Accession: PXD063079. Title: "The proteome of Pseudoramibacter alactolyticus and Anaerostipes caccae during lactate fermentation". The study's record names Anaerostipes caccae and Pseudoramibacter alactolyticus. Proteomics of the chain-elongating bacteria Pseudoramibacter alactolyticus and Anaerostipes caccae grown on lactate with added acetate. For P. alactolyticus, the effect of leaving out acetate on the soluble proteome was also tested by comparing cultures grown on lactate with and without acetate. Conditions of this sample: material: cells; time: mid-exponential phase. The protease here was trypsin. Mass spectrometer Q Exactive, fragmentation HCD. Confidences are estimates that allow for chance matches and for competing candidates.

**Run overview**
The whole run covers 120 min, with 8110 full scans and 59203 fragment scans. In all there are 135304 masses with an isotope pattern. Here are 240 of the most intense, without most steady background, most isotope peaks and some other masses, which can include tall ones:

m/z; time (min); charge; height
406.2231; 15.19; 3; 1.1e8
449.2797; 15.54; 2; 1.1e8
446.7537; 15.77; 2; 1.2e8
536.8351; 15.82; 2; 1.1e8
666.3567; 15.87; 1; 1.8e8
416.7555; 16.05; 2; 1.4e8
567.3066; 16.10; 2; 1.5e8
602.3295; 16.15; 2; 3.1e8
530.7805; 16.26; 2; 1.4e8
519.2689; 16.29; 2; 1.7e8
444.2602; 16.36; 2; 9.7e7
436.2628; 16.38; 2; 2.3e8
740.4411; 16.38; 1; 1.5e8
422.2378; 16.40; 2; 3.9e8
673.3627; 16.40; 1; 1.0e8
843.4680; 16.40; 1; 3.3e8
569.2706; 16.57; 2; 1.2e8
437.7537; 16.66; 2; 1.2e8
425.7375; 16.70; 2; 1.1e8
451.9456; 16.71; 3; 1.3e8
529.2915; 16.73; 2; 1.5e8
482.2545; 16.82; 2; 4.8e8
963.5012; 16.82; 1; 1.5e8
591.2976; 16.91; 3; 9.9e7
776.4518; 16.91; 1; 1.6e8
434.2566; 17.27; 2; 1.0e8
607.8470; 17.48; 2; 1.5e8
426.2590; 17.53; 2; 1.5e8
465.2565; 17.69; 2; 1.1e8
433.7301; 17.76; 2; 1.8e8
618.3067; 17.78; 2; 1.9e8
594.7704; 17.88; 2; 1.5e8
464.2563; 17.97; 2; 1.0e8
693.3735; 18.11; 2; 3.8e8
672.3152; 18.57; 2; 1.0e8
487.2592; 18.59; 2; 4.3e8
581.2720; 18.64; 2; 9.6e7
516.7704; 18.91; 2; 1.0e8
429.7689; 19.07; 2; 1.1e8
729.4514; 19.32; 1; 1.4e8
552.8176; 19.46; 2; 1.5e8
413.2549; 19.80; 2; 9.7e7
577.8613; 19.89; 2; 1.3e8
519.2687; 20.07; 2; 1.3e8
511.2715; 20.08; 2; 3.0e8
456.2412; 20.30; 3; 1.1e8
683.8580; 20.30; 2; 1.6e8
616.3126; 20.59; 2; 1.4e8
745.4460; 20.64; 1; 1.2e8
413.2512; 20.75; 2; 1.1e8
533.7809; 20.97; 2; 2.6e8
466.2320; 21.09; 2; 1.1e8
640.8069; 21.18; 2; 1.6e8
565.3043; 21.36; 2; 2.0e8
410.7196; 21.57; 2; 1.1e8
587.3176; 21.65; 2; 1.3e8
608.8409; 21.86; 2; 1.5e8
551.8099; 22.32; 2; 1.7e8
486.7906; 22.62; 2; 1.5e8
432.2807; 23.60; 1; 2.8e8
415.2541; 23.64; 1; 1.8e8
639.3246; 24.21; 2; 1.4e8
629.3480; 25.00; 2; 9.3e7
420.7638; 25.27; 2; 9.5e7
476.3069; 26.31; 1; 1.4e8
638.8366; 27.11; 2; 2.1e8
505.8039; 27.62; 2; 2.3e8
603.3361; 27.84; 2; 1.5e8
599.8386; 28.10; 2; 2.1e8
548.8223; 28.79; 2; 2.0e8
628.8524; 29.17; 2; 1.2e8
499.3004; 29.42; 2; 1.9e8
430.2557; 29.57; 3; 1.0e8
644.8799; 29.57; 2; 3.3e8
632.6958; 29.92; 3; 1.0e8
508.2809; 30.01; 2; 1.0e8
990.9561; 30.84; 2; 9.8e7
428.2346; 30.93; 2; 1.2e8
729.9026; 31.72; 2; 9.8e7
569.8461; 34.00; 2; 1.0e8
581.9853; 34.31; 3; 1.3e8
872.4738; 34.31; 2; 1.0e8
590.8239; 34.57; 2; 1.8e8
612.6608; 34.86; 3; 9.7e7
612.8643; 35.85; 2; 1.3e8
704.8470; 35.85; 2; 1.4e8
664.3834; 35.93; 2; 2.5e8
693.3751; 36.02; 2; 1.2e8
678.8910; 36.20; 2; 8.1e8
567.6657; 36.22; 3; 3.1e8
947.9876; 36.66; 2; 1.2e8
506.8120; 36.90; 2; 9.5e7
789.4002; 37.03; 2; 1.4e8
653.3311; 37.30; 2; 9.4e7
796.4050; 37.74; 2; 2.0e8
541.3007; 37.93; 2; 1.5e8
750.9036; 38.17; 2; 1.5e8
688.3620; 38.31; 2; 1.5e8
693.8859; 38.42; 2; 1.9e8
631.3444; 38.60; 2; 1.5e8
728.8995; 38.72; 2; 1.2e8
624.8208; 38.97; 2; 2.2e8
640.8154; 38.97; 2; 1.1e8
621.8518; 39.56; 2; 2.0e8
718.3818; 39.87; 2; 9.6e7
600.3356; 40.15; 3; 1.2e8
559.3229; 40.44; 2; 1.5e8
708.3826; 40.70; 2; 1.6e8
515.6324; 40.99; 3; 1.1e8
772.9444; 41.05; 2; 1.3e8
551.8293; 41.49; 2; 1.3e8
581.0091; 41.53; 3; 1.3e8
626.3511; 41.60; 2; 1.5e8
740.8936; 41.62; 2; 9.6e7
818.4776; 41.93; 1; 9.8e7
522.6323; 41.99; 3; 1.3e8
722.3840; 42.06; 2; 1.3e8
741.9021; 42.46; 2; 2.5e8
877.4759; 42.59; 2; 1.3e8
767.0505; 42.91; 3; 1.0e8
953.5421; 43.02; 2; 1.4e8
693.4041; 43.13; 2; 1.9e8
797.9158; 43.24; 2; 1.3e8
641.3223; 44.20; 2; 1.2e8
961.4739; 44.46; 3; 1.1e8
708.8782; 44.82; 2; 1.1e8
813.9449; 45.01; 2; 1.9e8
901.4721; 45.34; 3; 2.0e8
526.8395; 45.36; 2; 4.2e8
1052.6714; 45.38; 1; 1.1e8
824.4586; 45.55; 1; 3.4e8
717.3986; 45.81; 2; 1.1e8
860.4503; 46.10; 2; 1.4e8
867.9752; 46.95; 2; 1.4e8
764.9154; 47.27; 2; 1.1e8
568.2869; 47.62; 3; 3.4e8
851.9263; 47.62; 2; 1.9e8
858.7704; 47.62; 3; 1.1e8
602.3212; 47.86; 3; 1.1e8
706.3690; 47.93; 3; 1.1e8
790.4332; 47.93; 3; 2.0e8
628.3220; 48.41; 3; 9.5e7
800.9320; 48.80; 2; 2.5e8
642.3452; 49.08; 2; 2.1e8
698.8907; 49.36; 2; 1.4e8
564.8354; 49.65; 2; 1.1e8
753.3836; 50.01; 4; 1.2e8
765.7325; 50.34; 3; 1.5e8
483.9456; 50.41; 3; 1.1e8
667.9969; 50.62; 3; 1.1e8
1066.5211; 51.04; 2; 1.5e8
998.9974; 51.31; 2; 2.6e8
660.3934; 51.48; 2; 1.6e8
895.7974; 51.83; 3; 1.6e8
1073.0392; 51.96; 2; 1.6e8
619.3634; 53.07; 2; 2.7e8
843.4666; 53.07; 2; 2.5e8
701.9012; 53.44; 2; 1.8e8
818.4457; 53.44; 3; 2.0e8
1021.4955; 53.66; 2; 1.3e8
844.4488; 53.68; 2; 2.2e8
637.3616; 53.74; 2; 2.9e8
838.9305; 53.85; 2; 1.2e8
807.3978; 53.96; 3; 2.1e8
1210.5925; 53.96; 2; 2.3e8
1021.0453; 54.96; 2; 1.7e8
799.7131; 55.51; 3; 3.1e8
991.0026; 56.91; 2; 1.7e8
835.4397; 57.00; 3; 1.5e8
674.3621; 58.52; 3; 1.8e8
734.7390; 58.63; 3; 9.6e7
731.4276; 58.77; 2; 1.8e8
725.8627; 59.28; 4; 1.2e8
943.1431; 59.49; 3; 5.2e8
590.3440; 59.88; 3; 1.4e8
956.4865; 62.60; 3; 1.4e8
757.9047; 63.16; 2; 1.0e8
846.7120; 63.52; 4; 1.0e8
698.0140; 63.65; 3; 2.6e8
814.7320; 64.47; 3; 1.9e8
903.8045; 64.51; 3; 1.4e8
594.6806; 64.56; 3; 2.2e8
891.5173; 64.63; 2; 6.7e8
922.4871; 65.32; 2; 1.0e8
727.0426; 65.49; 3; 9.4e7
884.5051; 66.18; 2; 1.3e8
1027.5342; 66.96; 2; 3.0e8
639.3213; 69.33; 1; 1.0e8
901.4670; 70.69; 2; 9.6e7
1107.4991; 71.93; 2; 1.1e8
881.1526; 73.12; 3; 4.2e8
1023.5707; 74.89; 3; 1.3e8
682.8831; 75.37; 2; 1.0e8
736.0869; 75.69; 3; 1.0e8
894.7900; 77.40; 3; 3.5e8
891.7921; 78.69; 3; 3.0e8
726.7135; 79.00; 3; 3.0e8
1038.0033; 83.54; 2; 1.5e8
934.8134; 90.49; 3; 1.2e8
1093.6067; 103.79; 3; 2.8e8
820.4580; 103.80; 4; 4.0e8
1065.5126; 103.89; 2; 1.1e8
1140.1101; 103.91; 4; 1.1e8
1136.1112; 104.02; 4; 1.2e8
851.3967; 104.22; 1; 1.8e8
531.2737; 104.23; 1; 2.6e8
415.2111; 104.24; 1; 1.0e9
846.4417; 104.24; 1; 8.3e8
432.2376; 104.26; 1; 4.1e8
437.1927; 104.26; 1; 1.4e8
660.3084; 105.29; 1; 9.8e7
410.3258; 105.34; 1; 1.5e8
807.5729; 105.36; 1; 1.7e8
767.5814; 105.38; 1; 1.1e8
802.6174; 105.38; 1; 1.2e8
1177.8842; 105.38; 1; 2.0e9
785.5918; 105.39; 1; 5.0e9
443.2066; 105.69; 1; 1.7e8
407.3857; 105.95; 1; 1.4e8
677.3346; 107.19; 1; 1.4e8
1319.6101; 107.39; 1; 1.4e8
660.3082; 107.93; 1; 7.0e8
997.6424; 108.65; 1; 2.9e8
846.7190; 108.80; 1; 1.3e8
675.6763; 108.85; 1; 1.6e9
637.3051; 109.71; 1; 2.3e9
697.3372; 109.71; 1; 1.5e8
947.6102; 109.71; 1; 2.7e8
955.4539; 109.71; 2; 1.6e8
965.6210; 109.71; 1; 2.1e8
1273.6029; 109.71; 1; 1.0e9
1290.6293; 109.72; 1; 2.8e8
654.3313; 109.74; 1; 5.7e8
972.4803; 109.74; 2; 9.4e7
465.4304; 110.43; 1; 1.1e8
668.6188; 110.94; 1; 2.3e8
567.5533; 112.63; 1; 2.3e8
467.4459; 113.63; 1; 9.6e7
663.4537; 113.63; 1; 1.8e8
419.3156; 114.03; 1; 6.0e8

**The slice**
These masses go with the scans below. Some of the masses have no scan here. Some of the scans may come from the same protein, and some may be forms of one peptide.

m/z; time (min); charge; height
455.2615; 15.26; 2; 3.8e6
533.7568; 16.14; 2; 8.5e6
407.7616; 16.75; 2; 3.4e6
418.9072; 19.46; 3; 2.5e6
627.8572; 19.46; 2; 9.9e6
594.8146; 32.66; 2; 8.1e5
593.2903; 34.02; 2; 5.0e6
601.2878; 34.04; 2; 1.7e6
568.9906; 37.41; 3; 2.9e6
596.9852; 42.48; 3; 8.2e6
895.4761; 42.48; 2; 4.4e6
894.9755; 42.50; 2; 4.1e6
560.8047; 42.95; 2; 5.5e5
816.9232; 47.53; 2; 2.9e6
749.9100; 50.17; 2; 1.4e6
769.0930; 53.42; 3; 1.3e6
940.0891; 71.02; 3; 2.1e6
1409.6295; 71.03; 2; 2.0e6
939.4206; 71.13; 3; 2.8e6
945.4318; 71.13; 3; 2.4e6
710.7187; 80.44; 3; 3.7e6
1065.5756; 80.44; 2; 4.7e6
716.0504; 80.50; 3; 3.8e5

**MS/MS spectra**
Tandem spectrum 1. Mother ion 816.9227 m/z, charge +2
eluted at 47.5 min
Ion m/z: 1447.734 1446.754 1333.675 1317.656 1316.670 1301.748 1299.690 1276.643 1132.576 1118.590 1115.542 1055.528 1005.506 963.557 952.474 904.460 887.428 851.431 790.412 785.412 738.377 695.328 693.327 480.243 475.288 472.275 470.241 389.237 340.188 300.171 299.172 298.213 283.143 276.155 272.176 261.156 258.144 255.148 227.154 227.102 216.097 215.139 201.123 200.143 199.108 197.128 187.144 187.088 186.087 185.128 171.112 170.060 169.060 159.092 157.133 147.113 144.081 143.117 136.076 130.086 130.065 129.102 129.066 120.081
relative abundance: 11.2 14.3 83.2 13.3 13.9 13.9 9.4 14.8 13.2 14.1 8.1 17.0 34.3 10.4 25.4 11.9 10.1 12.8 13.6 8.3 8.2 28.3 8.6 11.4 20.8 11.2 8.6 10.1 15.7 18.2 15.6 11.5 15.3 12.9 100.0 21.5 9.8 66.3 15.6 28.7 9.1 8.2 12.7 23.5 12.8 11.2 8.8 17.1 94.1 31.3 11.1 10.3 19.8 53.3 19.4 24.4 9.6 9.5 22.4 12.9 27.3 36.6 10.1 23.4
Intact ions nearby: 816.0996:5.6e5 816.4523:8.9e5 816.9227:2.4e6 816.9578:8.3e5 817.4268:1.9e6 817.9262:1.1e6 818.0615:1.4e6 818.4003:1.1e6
Suggested sequence: WLGGTLTNWETINK
Est. probability: 99%
Protein: Small ribosomal subunit protein uS2 (rpsB, E6MFE3)
Ions assigned:
129.102,y1-H2O
130.086,y1-NH3
147.113,y1
159.092,immonium W
216.097,GGT internal
261.156,y2
272.176,a2
300.171,b2
475.288,y4
790.412,y6
887.428,y7-NH3
904.460,y7
1005.506,y8
1118.590,y9
1276.643,y11
1316.670,y12-NH3
1333.675,y12
1446.754,y13

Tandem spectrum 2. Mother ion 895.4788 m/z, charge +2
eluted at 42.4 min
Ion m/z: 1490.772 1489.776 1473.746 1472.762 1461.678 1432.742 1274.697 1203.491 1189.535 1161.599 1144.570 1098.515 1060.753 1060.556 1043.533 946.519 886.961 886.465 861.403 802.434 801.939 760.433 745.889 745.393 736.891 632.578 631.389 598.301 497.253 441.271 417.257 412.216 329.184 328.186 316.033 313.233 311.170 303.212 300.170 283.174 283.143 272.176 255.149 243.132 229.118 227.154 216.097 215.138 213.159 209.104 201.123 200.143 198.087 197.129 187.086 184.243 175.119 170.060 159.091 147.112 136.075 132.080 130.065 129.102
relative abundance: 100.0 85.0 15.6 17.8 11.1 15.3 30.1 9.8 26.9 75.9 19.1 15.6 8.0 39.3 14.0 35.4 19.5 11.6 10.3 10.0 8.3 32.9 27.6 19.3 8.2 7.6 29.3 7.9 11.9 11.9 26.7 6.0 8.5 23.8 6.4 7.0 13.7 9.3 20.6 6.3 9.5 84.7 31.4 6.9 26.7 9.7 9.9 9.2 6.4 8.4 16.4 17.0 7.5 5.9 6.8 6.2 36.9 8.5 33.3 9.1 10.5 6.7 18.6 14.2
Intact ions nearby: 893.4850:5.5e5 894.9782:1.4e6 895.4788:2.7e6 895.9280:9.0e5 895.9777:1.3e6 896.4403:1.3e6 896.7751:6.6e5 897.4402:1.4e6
Suggested sequence: WLGGTLTNWETINKR isolated at M+1
Est. probability: 99%
Protein: Small ribosomal subunit protein uS2 (rpsB, E6MFE3)
Ions assigned:
159.091,immonium W
175.119,y1
197.129,TL-H2O internal
198.087,TN-H2O internal
215.138,TL internal
216.097,TN internal
272.176,a2
300.170,b2
303.212,y2
311.170,LTN-H2O internal
329.184,LTN internal
417.257,y3
497.253,b5-H2O
631.389,y5
745.393,y13^2
745.889,y13^2 isotope
760.433,y6
801.939,y14^2
802.434,y14^2 isotope
886.465,precursor-NH3^2
886.961,precursor-NH3^2 isotope
946.519,y7
1043.533,y8-NH3
1060.556,y8
1144.570,y9-NH3
1161.599,y9
1274.697,y10
1432.742,y12
1472.762,y13-NH3
1489.776,y13
1490.772,y13 isotope

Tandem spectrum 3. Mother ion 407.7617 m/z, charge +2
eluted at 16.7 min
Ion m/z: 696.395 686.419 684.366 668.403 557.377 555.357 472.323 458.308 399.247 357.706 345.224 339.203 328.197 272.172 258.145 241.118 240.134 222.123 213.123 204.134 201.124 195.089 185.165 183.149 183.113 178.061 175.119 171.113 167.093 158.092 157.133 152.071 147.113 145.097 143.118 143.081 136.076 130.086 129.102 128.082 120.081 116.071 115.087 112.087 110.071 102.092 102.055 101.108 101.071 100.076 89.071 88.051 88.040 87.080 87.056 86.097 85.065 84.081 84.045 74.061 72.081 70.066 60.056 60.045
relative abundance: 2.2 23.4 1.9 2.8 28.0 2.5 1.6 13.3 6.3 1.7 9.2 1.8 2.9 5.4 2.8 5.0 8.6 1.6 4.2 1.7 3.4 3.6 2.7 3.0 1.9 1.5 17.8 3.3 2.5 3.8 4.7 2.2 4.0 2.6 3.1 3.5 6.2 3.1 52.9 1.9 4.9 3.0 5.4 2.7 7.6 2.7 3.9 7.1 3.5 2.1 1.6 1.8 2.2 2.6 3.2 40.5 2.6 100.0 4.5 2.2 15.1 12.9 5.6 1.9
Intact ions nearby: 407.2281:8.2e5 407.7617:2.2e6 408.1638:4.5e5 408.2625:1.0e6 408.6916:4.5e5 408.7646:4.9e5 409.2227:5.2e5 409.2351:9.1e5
Suggested sequence: KEVIGLR
Est. probability: 95%
Protein: Small ribosomal subunit protein uS2 (rpsB, E6MFE3)
Ions assigned:
72.081,immonium V
84.045,immonium E-H2O
84.081,immonium K-NH3
86.097,immonium L/I
101.108,a1
102.055,immonium E
112.087,immonium R-NH3
158.092,y1-NH3
175.119,y1
240.134,b2-H2O
241.118,b2-NH3
258.145,b2
328.197,y3-NH3
339.203,b3-H2O
345.224,y3
399.247,precursor-NH3^2
458.308,y4
557.377,y5
668.403,y6-H2O
686.419,y6

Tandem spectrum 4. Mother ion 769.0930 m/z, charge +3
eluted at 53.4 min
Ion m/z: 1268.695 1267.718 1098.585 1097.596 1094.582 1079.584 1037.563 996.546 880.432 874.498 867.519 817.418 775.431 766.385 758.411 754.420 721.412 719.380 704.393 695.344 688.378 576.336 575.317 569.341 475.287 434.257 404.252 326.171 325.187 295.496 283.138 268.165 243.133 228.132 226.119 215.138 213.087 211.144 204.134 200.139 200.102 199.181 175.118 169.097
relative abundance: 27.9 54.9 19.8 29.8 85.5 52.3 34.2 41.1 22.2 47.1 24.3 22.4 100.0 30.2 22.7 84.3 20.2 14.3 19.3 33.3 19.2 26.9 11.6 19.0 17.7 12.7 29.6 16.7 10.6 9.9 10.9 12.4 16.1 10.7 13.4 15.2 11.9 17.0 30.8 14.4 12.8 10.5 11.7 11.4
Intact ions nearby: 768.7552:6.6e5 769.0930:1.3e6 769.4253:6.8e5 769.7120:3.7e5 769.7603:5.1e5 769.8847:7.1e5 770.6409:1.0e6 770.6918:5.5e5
Suggested sequence: IRDALANLETLGYVAQTASIGK isolated at M+1
Est. probability: 99%
Protein: DUF234 domain-containing protein (HMP0721_0828, E6MFR7)
Ions assigned:
200.102,AQ internal
200.139,NL-CO internal
204.134,y2
215.138,TL internal
228.132,NL internal
243.133,LE internal
404.252,y4
434.257,b8^2
475.287,y5
569.341,b5
576.336,y6
704.393,y7
719.380,y14^2
754.420,b7
758.411,y8-NH3
775.431,y8
874.498,y9
996.546,b9
1037.563,y10
1079.584,b21^2
1094.582,y11
1097.596,b10

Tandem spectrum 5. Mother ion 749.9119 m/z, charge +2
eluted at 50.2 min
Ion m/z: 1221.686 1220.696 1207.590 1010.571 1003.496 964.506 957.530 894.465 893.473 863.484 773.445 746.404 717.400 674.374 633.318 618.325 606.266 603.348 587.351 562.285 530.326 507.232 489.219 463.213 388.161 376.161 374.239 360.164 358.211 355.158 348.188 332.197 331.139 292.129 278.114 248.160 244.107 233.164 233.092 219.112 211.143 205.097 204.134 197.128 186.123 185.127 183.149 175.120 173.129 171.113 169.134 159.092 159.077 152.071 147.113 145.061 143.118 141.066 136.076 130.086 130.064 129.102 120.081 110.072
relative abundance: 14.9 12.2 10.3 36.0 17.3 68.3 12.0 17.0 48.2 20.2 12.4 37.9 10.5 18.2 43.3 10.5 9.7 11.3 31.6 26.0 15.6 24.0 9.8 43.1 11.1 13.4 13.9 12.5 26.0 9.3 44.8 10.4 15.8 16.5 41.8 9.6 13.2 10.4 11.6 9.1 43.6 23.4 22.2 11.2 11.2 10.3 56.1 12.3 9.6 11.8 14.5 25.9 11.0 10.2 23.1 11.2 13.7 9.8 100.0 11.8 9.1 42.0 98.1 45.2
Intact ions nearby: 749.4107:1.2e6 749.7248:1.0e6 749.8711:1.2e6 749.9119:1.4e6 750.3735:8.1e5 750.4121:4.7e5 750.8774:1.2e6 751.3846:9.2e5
Suggested sequence: YNPLFIYGGVGLGK isolated at M+1
Est. probability: 99%
Protein: Chromosomal replication initiator protein DnaA (dnaA, E6MIM7)
Ions assigned:
120.081,immonium F
129.102,y1-H2O
130.086,y1-NH3
136.076,immonium Y
147.113,y1
186.123,y2-H2O
204.134,y2
278.114,b2
358.211,PLF internal
374.239,y4
530.326,y6
587.351,y7
863.484,y9
1010.571,y10
1220.696,y12

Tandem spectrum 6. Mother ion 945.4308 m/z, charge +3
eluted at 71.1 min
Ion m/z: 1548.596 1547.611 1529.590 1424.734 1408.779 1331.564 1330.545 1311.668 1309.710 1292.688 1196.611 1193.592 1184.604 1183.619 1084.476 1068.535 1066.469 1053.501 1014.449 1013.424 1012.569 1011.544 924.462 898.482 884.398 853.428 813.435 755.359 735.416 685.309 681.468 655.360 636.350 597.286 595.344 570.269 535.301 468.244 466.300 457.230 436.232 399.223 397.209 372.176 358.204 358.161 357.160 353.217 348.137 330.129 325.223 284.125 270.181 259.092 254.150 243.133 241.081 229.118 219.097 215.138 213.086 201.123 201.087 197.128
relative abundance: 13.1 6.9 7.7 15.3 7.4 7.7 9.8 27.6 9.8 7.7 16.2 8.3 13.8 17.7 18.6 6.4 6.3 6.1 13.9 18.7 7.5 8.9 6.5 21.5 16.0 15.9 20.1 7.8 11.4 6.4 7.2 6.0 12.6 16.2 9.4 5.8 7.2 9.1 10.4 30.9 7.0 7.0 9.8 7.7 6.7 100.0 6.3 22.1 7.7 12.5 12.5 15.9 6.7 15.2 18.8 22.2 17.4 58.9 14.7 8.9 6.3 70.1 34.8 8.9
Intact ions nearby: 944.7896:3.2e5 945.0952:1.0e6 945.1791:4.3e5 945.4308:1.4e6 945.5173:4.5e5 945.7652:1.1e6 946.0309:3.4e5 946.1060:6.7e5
Suggested sequence: DIEVPADIAESAEEAM(ox)DGC(cam)PVGVIEEA isolated at M+2
Est. probability: 90%
Protein: Ferredoxin (HMP0721_0425, E6MEJ2)
Ions assigned:
201.087,y2-H2O
201.123,a2
219.097,y2
229.118,b2
254.150,PVG internal
270.181,GVI internal
284.125,PAD internal
330.129,y3-H2O
348.137,y3
353.217,PVGV internal
357.160,C(cam)PV internal
358.161,b3
372.176,IEE internal
397.209,EVPA internal
399.223,GVIE internal
457.230,b4
466.300,PVGVI internal
468.244,PADIA internal
595.344,PVGVIE internal
597.286,PADIAE internal
813.435,y8
853.428,b8
924.462,b9
1053.501,b10

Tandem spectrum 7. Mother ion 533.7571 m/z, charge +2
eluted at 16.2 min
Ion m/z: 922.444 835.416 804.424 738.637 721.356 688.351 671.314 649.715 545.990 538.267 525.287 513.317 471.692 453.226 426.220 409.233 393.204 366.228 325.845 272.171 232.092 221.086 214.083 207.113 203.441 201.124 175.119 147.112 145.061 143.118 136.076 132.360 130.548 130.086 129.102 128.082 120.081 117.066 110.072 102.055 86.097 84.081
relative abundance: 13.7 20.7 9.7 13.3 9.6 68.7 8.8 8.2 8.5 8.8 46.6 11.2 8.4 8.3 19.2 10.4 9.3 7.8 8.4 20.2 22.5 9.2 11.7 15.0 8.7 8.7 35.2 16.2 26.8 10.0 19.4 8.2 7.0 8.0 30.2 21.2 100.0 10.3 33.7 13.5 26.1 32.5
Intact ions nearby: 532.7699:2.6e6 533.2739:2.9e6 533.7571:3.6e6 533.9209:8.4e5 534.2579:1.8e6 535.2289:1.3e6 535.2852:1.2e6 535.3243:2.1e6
Suggested sequence: SGSFYVNHR
Est. probability: 99%
Protein: Small ribosomal subunit protein uS2 (rpsB, E6MFE3)
Ions assigned:
110.072,immonium H
117.066,a2
120.081,immonium F
136.076,immonium Y
145.061,b2
175.119,y1
214.083,b3-H2O
232.092,b3
426.220,y3
525.287,y4
688.351,y5
835.416,y6
922.444,y7

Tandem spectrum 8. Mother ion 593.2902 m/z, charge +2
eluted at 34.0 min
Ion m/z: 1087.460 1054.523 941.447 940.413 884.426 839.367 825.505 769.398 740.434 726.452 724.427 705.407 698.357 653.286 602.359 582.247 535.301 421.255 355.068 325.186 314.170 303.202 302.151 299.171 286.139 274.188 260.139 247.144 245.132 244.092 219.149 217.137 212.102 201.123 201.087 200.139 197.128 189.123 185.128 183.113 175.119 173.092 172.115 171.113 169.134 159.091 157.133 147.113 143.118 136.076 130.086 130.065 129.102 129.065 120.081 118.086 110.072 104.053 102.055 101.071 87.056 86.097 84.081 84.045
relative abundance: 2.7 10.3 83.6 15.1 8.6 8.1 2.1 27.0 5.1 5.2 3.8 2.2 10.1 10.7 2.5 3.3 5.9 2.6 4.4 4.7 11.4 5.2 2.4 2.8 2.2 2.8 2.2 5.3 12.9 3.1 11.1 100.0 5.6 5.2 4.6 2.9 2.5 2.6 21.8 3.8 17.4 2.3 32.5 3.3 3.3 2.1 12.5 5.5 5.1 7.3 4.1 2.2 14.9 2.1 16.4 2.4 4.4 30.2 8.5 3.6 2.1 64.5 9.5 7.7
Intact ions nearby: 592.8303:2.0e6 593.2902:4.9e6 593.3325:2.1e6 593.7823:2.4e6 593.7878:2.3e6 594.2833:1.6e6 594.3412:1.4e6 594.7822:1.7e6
Suggested sequence: MIGDAYNFVR
Est. probability: 99%
Protein: Small ribosomal subunit protein uS2 (rpsB, E6MFE3)
Ions assigned:
86.097,immonium L/I
87.056,immonium N
104.053,immonium M
120.081,immonium F
136.076,immonium Y
143.118,IG-CO internal
171.113,IG internal
175.119,y1
217.137,a2
219.149,FV-CO internal
244.092,GDA internal
245.132,b2
247.144,FV internal
274.188,y2
286.139,IGD internal
302.151,b3
421.255,y3
535.301,y4
698.357,y5
769.398,y6
884.426,y7
941.447,y8
1054.523,y9

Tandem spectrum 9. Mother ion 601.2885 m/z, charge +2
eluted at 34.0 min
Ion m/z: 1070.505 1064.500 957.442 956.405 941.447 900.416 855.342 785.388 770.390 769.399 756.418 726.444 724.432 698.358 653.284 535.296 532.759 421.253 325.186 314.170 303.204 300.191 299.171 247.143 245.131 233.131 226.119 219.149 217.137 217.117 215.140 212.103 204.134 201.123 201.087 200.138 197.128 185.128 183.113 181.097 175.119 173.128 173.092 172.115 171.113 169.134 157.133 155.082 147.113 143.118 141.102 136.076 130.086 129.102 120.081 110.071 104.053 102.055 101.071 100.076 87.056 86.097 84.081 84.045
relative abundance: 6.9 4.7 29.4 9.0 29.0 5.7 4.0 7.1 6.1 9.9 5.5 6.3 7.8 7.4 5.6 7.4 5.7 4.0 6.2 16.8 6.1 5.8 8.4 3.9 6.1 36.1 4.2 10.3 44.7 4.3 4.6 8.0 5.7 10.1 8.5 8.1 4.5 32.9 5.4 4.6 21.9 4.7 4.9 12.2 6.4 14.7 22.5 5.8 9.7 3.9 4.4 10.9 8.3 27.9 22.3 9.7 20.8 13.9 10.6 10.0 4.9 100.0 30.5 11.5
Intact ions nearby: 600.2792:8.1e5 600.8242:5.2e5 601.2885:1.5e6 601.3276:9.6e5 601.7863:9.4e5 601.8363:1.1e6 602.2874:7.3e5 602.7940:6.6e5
Against scan 8, the neutral mass is about 16.00 Da heavier. Shared peaks include that scan's y1, y3, y4, y5, y6 and y8.
Suggested sequence: M(ox)IGDAYNFVR
Est. probability: 99%
Protein: Small ribosomal subunit protein uS2 (rpsB, E6MFE3)
Ions assigned:
86.097,immonium L/I
87.056,immonium N
104.053,immonium M
120.081,immonium F
136.076,immonium Y
175.119,y1
197.128,b2-CH4SO
233.131,a2
421.253,y3
535.296,y4
698.358,y5
769.399,y6
941.447,y8

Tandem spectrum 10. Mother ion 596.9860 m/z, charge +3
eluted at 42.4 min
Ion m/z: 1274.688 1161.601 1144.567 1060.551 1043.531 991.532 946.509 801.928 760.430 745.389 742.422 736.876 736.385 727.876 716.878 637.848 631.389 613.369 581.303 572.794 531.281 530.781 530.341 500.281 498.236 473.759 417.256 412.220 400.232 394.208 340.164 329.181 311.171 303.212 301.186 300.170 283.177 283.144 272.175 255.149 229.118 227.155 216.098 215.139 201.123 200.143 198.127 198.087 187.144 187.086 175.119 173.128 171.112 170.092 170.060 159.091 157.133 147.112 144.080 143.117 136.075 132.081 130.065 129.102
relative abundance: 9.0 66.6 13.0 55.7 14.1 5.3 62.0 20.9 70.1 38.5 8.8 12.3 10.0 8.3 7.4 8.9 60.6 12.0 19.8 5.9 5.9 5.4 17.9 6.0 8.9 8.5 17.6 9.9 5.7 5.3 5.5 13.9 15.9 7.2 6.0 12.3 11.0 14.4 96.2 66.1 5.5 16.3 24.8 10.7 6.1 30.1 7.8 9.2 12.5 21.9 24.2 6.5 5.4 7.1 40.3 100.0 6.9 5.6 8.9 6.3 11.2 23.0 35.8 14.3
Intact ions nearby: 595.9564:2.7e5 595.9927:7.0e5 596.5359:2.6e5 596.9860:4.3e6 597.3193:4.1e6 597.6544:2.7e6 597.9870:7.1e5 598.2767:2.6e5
Against scan 1, this peptide measures about 156.11 Da heavier. Shared peaks include scan 1's b2. Moved by the same mass: that scan's y1 to 303.212 (y2 here), y2 to 417.256 (y3 here), y4 to 631.389 (y5 here), y6 to 946.509 (y7 here), y7 to 1060.551 (y8 here).
Suggested sequence: WLGGTLTNWETINKR
Est. probability: 99%
Protein: Small ribosomal subunit protein uS2 (rpsB, E6MFE3)
Ions assigned:
143.117,LG-CO internal
159.091,immonium W
171.112,LG internal
175.119,y1
187.144,TL-CO internal
198.087,TN-H2O internal
215.139,TL internal
216.098,TN internal
272.175,a2
300.170,b2
303.212,y2
311.171,LTN-H2O internal
329.181,LTN internal
400.232,y3-NH3
417.256,y3
473.759,y7^2
530.341,y4
530.781,y8^2
531.281,y8^2 isotope
572.794,y9-NH3^2
581.303,y9^2
631.389,y5
637.848,y10^2
716.878,y12^2
736.385,y13-H2O^2
736.876,y13-NH3^2
742.422,y6-H2O
745.389,y13^2
760.430,y6
801.928,y14^2
946.509,y7
1043.531,y8-NH3
1060.551,y8
1144.567,y9-NH3
1161.601,y9
1274.688,y10

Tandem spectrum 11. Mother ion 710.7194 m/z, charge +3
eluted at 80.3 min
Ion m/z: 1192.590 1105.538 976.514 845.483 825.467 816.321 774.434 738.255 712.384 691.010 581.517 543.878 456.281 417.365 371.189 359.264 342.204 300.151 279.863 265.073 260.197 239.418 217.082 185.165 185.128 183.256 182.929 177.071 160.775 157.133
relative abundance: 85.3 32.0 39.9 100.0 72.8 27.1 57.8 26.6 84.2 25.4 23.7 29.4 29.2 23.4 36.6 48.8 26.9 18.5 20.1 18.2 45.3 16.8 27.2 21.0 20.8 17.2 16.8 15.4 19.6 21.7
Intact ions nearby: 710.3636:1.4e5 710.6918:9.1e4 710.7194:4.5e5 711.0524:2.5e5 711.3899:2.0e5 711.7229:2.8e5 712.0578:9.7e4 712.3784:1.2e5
Suggested sequence: LAEGIVELISEMANDSVVIK
Est. probability: 99%
Protein: phosphoenolpyruvate--glycerone phosphotransferase (HMP0721_1338, E6MH53)
Ions assigned:
157.133,a2
185.128,b2
217.082,SE internal
260.197,y2
342.204,IVE internal
359.264,y3
371.189,b4
712.384,b7
774.434,y7
825.467,b8
845.483,y8
976.514,y9
1105.538,y10
1192.590,y11

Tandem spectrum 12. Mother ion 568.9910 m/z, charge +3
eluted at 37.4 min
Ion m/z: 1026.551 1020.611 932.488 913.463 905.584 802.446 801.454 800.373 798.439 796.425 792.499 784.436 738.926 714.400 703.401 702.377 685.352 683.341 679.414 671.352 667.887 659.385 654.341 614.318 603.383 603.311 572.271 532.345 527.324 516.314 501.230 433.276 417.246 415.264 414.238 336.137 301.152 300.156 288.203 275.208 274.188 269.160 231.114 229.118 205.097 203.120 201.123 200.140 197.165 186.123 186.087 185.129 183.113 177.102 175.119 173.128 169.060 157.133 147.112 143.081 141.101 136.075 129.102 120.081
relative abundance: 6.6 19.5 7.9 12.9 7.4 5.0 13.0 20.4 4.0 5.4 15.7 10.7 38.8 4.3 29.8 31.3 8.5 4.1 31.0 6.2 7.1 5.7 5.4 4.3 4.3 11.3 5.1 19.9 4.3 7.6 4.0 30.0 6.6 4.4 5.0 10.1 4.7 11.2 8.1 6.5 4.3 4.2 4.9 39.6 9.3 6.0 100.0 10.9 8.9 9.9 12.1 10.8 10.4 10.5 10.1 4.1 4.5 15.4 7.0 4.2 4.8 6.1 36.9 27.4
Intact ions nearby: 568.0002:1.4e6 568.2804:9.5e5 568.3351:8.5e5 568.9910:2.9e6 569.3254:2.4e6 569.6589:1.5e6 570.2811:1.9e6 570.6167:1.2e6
Suggested sequence: DLAAEGKDILFVGTKK
Est. probability: 99%
Protein: Small ribosomal subunit protein uS2 (rpsB, E6MFE3)
Ions assigned:
120.081,immonium F
129.102,y1-H2O
143.081,AA internal
147.112,y1
157.133,LA-CO internal
185.129,LA internal
186.123,GK internal
201.123,a2
229.118,b2
275.208,y2
300.156,b3
301.152,GKD internal
414.238,GKDI internal
415.264,y4-H2O
433.276,y4
532.345,y5
667.887,y12^2
679.414,y6
685.352,b7
703.401,y13^2
738.926,y14^2
792.499,y7
800.373,b8
905.584,y8
913.463,b9
1020.611,y9
1026.551,b10

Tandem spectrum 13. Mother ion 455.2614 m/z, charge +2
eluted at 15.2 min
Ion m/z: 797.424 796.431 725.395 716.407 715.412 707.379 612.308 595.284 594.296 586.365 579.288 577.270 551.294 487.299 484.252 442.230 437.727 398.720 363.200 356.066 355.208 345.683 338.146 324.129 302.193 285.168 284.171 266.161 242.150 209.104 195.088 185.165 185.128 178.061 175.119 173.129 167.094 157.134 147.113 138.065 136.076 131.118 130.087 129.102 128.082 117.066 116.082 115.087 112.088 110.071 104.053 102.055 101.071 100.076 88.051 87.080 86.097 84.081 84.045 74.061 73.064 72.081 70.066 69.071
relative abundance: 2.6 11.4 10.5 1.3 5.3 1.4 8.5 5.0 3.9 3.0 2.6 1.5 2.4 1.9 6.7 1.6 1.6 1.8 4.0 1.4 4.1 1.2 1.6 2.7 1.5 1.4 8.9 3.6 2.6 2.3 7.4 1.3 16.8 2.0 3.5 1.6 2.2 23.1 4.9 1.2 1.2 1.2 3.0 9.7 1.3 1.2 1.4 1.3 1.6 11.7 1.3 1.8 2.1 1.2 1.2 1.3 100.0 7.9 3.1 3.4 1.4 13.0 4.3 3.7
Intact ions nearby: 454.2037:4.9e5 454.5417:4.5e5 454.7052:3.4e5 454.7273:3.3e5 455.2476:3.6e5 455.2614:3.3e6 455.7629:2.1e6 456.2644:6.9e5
Suggested sequence: IAIQEAHK
Est. probability: 99%
Protein: Small ribosomal subunit protein uS2 (rpsB, E6MFE3)
Ions assigned:
84.045,immonium E-H2O
84.081,immonium K-NH3
86.097,immonium L/I
101.071,immonium Q
102.055,immonium E
110.071,immonium H
129.102,y1-H2O
130.087,y1-NH3
147.113,y1
157.134,a2
185.128,b2
209.104,AH internal
242.150,IQ internal
266.161,y2-H2O
284.171,y2
338.146,EAH internal
355.208,y3
363.200,y6^2
398.720,y7^2
442.230,AIQE internal
484.252,y4
594.296,y5-H2O
595.284,y5-NH3
612.308,y5
707.379,y6-H2O
725.395,y6
796.431,y7

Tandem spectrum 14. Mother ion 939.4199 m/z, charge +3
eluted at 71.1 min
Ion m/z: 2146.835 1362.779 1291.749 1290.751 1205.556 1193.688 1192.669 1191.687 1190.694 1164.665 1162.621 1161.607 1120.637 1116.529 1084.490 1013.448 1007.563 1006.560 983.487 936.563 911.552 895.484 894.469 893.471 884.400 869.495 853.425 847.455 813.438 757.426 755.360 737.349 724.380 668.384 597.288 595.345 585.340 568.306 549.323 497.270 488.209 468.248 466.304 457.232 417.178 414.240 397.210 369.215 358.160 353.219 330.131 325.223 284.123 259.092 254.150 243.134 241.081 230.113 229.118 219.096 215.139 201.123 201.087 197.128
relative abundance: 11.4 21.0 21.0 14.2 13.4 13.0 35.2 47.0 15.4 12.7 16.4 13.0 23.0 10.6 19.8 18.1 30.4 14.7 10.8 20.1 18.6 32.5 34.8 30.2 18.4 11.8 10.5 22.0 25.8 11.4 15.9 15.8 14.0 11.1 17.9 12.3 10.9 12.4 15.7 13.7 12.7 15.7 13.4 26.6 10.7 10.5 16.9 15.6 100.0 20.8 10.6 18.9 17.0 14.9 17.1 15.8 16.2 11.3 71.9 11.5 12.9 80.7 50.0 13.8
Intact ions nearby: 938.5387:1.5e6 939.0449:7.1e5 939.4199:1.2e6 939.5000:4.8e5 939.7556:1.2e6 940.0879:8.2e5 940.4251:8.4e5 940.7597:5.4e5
Suggested sequence: DIEVPADIAESAEEAMDGC(cam)PVGVIEEA
Est. probability: 60%
Protein: Ferredoxin (HMP0721_0425, E6MEJ2), if the peptide is right
Ions assigned:
201.087,y2-H2O
201.123,a2
219.096,y2
229.118,b2
254.150,PVG internal
284.123,PAD internal
330.131,y3-H2O
353.219,PVGV internal
358.160,b3
397.210,EVPA internal
457.232,b4
466.304,PVGVI internal
468.248,PADIA internal
595.345,PVGVIE internal
597.288,PADIAE internal
813.438,y8
853.425,b8

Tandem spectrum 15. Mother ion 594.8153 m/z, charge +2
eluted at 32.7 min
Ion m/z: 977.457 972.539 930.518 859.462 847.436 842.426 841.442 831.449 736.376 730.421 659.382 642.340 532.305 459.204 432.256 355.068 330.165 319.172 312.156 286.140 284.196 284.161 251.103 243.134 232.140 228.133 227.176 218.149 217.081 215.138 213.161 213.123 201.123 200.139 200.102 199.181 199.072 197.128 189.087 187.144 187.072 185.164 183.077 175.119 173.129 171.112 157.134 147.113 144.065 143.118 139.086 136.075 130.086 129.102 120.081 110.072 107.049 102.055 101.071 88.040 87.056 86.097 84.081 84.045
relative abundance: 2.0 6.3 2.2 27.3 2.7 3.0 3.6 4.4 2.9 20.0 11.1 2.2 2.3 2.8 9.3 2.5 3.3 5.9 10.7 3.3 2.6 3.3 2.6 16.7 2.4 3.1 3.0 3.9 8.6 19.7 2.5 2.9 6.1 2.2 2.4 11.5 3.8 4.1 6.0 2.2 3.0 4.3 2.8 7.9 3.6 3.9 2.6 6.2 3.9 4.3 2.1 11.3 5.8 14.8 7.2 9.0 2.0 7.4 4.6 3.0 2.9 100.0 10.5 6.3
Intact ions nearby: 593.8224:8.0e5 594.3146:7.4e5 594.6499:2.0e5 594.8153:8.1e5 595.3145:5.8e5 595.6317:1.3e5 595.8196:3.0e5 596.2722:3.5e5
Suggested sequence: DTIEANILSGR
Est. probability: 99%
Protein: DUF234 domain-containing protein (HMP0721_0828, E6MFR7)
Ions assigned:
84.045,immonium E-H2O
86.097,immonium L/I
87.056,immonium N
88.040,a1
102.055,immonium E
173.129,LS-CO internal
175.119,y1
187.144,TI-CO internal
189.087,a2
197.128,TI-H2O internal
199.072,b2-H2O
199.181,IL-CO internal
200.139,NI-CO internal
201.123,LS internal
215.138,TI internal
217.081,b2
227.176,IL internal
228.133,NI internal
232.140,y2
243.134,IE internal
312.156,b3-H2O
319.172,y3
330.165,b3
432.256,y4
459.204,b4
659.382,y6
730.421,y7
859.462,y8
972.539,y9

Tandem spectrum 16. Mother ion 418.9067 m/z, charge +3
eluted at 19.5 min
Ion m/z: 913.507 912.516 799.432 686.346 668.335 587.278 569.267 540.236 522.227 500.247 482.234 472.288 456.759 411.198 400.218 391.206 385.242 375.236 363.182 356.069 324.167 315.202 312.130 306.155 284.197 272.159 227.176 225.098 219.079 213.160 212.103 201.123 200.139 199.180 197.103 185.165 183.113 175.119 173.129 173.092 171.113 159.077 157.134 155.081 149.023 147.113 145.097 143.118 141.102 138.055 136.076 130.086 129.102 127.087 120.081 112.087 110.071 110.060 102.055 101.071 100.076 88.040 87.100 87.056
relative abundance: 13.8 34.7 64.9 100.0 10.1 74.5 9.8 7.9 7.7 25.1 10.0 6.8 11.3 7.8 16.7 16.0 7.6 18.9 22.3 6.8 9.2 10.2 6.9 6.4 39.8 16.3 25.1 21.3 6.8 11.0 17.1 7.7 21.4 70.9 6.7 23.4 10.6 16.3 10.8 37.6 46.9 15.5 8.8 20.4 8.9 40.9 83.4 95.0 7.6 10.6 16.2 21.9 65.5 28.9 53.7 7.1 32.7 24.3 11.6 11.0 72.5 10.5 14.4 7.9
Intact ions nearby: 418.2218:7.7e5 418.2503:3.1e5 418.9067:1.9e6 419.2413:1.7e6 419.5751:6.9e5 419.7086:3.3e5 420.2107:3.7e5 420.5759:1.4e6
Suggested sequence: ATGILIVSHSEK
Est. probability: 99%
Protein: phosphoenolpyruvate--glycerone phosphotransferase (HMP0721_1338, E6MH53)
Ions assigned:
102.055,immonium E
110.071,immonium H
129.102,y1-H2O
130.086,y1-NH3
143.118,GI-CO internal
145.097,a2
147.113,y1
155.081,b2-H2O
159.077,TG internal
171.113,GI internal
173.092,b2
185.165,IV-CO internal
197.103,SH-CO internal
199.180,IL-CO internal
212.103,b3-H2O
213.160,IV internal
225.098,SH internal
227.176,IL internal
272.159,TGI internal
284.197,GIL internal
306.155,VSH-H2O internal
312.130,SHS internal
324.167,VSH internal
363.182,y3
385.242,TGIL internal
400.218,y7^2
411.198,VSHS internal
456.759,y8^2
482.234,y4-H2O
500.247,y4
569.267,y5-H2O
587.278,y5
668.335,y6-H2O
686.346,y6
799.432,y7
912.516,y8

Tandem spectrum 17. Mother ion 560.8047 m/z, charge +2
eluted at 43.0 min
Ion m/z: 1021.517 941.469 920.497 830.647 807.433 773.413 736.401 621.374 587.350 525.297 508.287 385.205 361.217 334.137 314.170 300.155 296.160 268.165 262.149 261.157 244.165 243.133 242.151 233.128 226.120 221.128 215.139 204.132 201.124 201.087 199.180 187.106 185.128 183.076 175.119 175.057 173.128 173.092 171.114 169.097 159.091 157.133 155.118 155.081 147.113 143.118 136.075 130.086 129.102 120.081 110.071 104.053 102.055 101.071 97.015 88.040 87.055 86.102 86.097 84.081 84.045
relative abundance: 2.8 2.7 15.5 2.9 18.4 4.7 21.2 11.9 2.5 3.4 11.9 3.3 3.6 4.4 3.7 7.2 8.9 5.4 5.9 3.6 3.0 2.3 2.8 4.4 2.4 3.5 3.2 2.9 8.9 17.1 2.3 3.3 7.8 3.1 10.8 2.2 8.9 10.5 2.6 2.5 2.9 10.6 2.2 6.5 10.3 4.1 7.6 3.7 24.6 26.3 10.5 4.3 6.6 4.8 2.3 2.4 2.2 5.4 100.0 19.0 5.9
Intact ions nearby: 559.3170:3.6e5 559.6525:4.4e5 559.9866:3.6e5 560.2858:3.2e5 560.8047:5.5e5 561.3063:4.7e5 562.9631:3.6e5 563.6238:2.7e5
Suggested sequence: EALADLFVSR
Est. probability: 99%
Protein: Chromosomal replication initiator protein DnaA (dnaA, E6MIM7)
Ions assigned:
84.045,immonium E-H2O
86.097,immonium L/I
88.040,immonium D
102.055,a1
120.081,immonium F
157.133,AL-CO internal
169.097,VS-H2O internal
173.092,a2
175.119,y1
183.076,b2-H2O
185.128,AL internal
187.106,VS internal
201.087,b2
261.157,LF internal
262.149,y2
296.160,b3-H2O
300.155,LAD internal
314.170,b3
361.217,y3
385.205,b4
508.287,y4
621.374,y5
736.401,y6
807.433,y7

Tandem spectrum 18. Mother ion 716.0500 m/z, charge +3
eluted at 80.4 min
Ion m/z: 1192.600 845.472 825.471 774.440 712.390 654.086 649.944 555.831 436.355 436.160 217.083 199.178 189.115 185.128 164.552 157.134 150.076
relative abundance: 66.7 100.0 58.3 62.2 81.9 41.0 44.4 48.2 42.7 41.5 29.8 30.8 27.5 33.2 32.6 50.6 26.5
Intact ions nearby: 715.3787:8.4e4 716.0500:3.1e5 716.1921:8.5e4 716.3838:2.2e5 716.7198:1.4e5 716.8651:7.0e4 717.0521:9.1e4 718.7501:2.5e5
Against scan 11, this peptide measures about 15.99 Da heavier. Shared peaks include that scan's b2, b7, b8, y7 and y8.
Suggested sequence: LAEGIVELISEM(ox)ANDSVVIK
Est. probability: 90%
Protein: phosphoenolpyruvate--glycerone phosphotransferase (HMP0721_1338, E6MH53)
Ions assigned:
157.134,a2
185.128,b2
217.083,SE internal
712.390,b7
774.440,y7
825.471,b8
845.472,y8

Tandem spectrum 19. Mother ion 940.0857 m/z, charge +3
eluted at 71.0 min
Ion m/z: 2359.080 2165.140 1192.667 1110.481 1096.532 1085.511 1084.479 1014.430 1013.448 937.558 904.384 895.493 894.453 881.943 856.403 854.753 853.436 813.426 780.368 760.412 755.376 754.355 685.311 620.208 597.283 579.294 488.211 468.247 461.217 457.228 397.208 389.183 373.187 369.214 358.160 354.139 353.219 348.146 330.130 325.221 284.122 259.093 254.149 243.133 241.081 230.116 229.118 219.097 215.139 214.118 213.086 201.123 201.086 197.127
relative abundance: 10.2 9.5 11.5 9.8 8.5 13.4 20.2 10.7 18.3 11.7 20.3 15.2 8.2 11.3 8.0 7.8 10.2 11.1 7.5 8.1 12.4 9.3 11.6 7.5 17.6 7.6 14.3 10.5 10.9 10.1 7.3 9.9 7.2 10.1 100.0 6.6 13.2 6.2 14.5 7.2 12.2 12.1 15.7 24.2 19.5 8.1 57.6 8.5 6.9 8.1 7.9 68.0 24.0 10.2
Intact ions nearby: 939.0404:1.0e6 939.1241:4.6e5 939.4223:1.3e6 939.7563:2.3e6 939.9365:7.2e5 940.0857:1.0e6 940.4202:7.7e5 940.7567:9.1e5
Suggested sequence: DIEVPADIAESAEEAMDGC(cam)PVGVIEEA isolated at M+2
Est. probability: 90%
Protein: Ferredoxin (HMP0721_0425, E6MEJ2)
Ions assigned:
201.086,y2-H2O
201.123,a2
219.097,y2
229.118,b2
254.149,PVG internal
284.122,PAD internal
330.130,y3-H2O
348.146,y3
353.219,PVGV internal
358.160,b3
397.208,EVPA internal
457.228,b4
461.217,y4
468.247,PADIA internal
597.283,PADIAE internal
813.426,y8
853.436,b8

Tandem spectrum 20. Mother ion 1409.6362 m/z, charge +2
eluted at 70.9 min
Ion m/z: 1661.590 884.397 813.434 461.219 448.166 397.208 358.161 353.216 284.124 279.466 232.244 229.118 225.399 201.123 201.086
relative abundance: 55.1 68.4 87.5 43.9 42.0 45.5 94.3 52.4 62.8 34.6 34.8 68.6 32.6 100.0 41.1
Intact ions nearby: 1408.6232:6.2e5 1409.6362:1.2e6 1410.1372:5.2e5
Suggested sequence: DIEVPADIAESAEEAMDGC(cam)PVGVIEEA isolated at M+2
Est. probability: 60%
Protein: Ferredoxin (HMP0721_0425, E6MEJ2), if the peptide is right
Ions assigned:
201.086,y2-H2O
201.123,a2
229.118,b2
284.124,PAD internal
353.216,PVGV internal
358.161,b3
397.208,EVPA internal
461.219,y4
813.434,y8

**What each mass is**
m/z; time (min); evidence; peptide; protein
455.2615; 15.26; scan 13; IAIQEAHK; rpsB
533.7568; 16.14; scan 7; SGSFYVNHR; rpsB
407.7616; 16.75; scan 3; KEVIGLR; rpsB
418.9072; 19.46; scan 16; ATGILIVSHSEK; phosphoenolpyruvate--glycerone phosphotransferase (E6MH53)
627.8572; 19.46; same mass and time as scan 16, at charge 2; ATGILIVSHSEK; phosphoenolpyruvate--glycerone phosphotransferase (E6MH53)
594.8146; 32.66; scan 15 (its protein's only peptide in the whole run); DTIEANILSGR; DUF234 domain-containing protein (E6MFR7) (rests on one peptide)
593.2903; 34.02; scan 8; MIGDAYNFVR; rpsB
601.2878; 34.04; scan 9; M(ox)IGDAYNFVR; rpsB
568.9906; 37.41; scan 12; DLAAEGKDILFVGTKK; rpsB
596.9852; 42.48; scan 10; WLGGTLTNWETINKR; rpsB
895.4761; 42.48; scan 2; WLGGTLTNWETINKR isolated at M+1; rpsB
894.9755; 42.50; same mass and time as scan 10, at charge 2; WLGGTLTNWETINKR; rpsB
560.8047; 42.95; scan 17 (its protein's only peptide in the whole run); EALADLFVSR; dnaA (rests on one peptide)
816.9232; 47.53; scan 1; WLGGTLTNWETINK; rpsB
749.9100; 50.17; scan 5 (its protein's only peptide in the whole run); YNPLFIYGGVGLGK isolated at M+1; dnaA (rests on one peptide)
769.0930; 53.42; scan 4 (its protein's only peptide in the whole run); IRDALANLETLGYVAQTASIGK isolated at M+1; DUF234 domain-containing protein (E6MFR7) (rests on one peptide)
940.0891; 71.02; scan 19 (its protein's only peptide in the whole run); DIEVPADIAESAEEAMDGC(cam)PVGVIEEA isolated at M+2; Ferredoxin (E6MEJ2) (rests on one peptide)
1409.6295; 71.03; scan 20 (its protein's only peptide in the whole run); DIEVPADIAESAEEAMDGC(cam)PVGVIEEA isolated at M+2 (uncertain); Ferredoxin (E6MEJ2), if the peptide is right (rests on one peptide)
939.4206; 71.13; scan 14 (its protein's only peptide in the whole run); DIEVPADIAESAEEAMDGC(cam)PVGVIEEA (uncertain); Ferredoxin (E6MEJ2), if the peptide is right (rests on one peptide)
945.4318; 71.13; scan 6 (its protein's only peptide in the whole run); DIEVPADIAESAEEAM(ox)DGC(cam)PVGVIEEA isolated at M+2; Ferredoxin (E6MEJ2) (rests on one peptide)
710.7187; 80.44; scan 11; LAEGIVELISEMANDSVVIK; phosphoenolpyruvate--glycerone phosphotransferase (E6MH53)
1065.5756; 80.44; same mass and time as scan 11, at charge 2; LAEGIVELISEMANDSVVIK; phosphoenolpyruvate--glycerone phosphotransferase (E6MH53)
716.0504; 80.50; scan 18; LAEGIVELISEM(ox)ANDSVVIK; phosphoenolpyruvate--glycerone phosphotransferase (E6MH53)

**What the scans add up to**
- Scans 1, 2, 3, 7, 8, 9, 10, 12 and 13: 7 peptides of Small ribosomal subunit protein uS2 (rpsB, E6MFE3). These scans cover residues 66-91, 104-127, 149-155 and 188-195 of its 265 residues.
- Scans 4 and 15: 2 peptides of DUF234 domain-containing protein (HMP0721_0828, E6MFR7). These scans cover residues 214-224 and 273-294 of its 473 residues.
- Scans 5 and 17: 2 peptides of Chromosomal replication initiator protein DnaA (dnaA, E6MIM7). These scans cover residues 165-178 and 361-370 of its 468 residues.
- Scans 11, 16 and 18: 2 peptides of phosphoenolpyruvate--glycerone phosphotransferase (HMP0721_1338, E6MH53). These scans cover residues 2-33 of its 133 residues.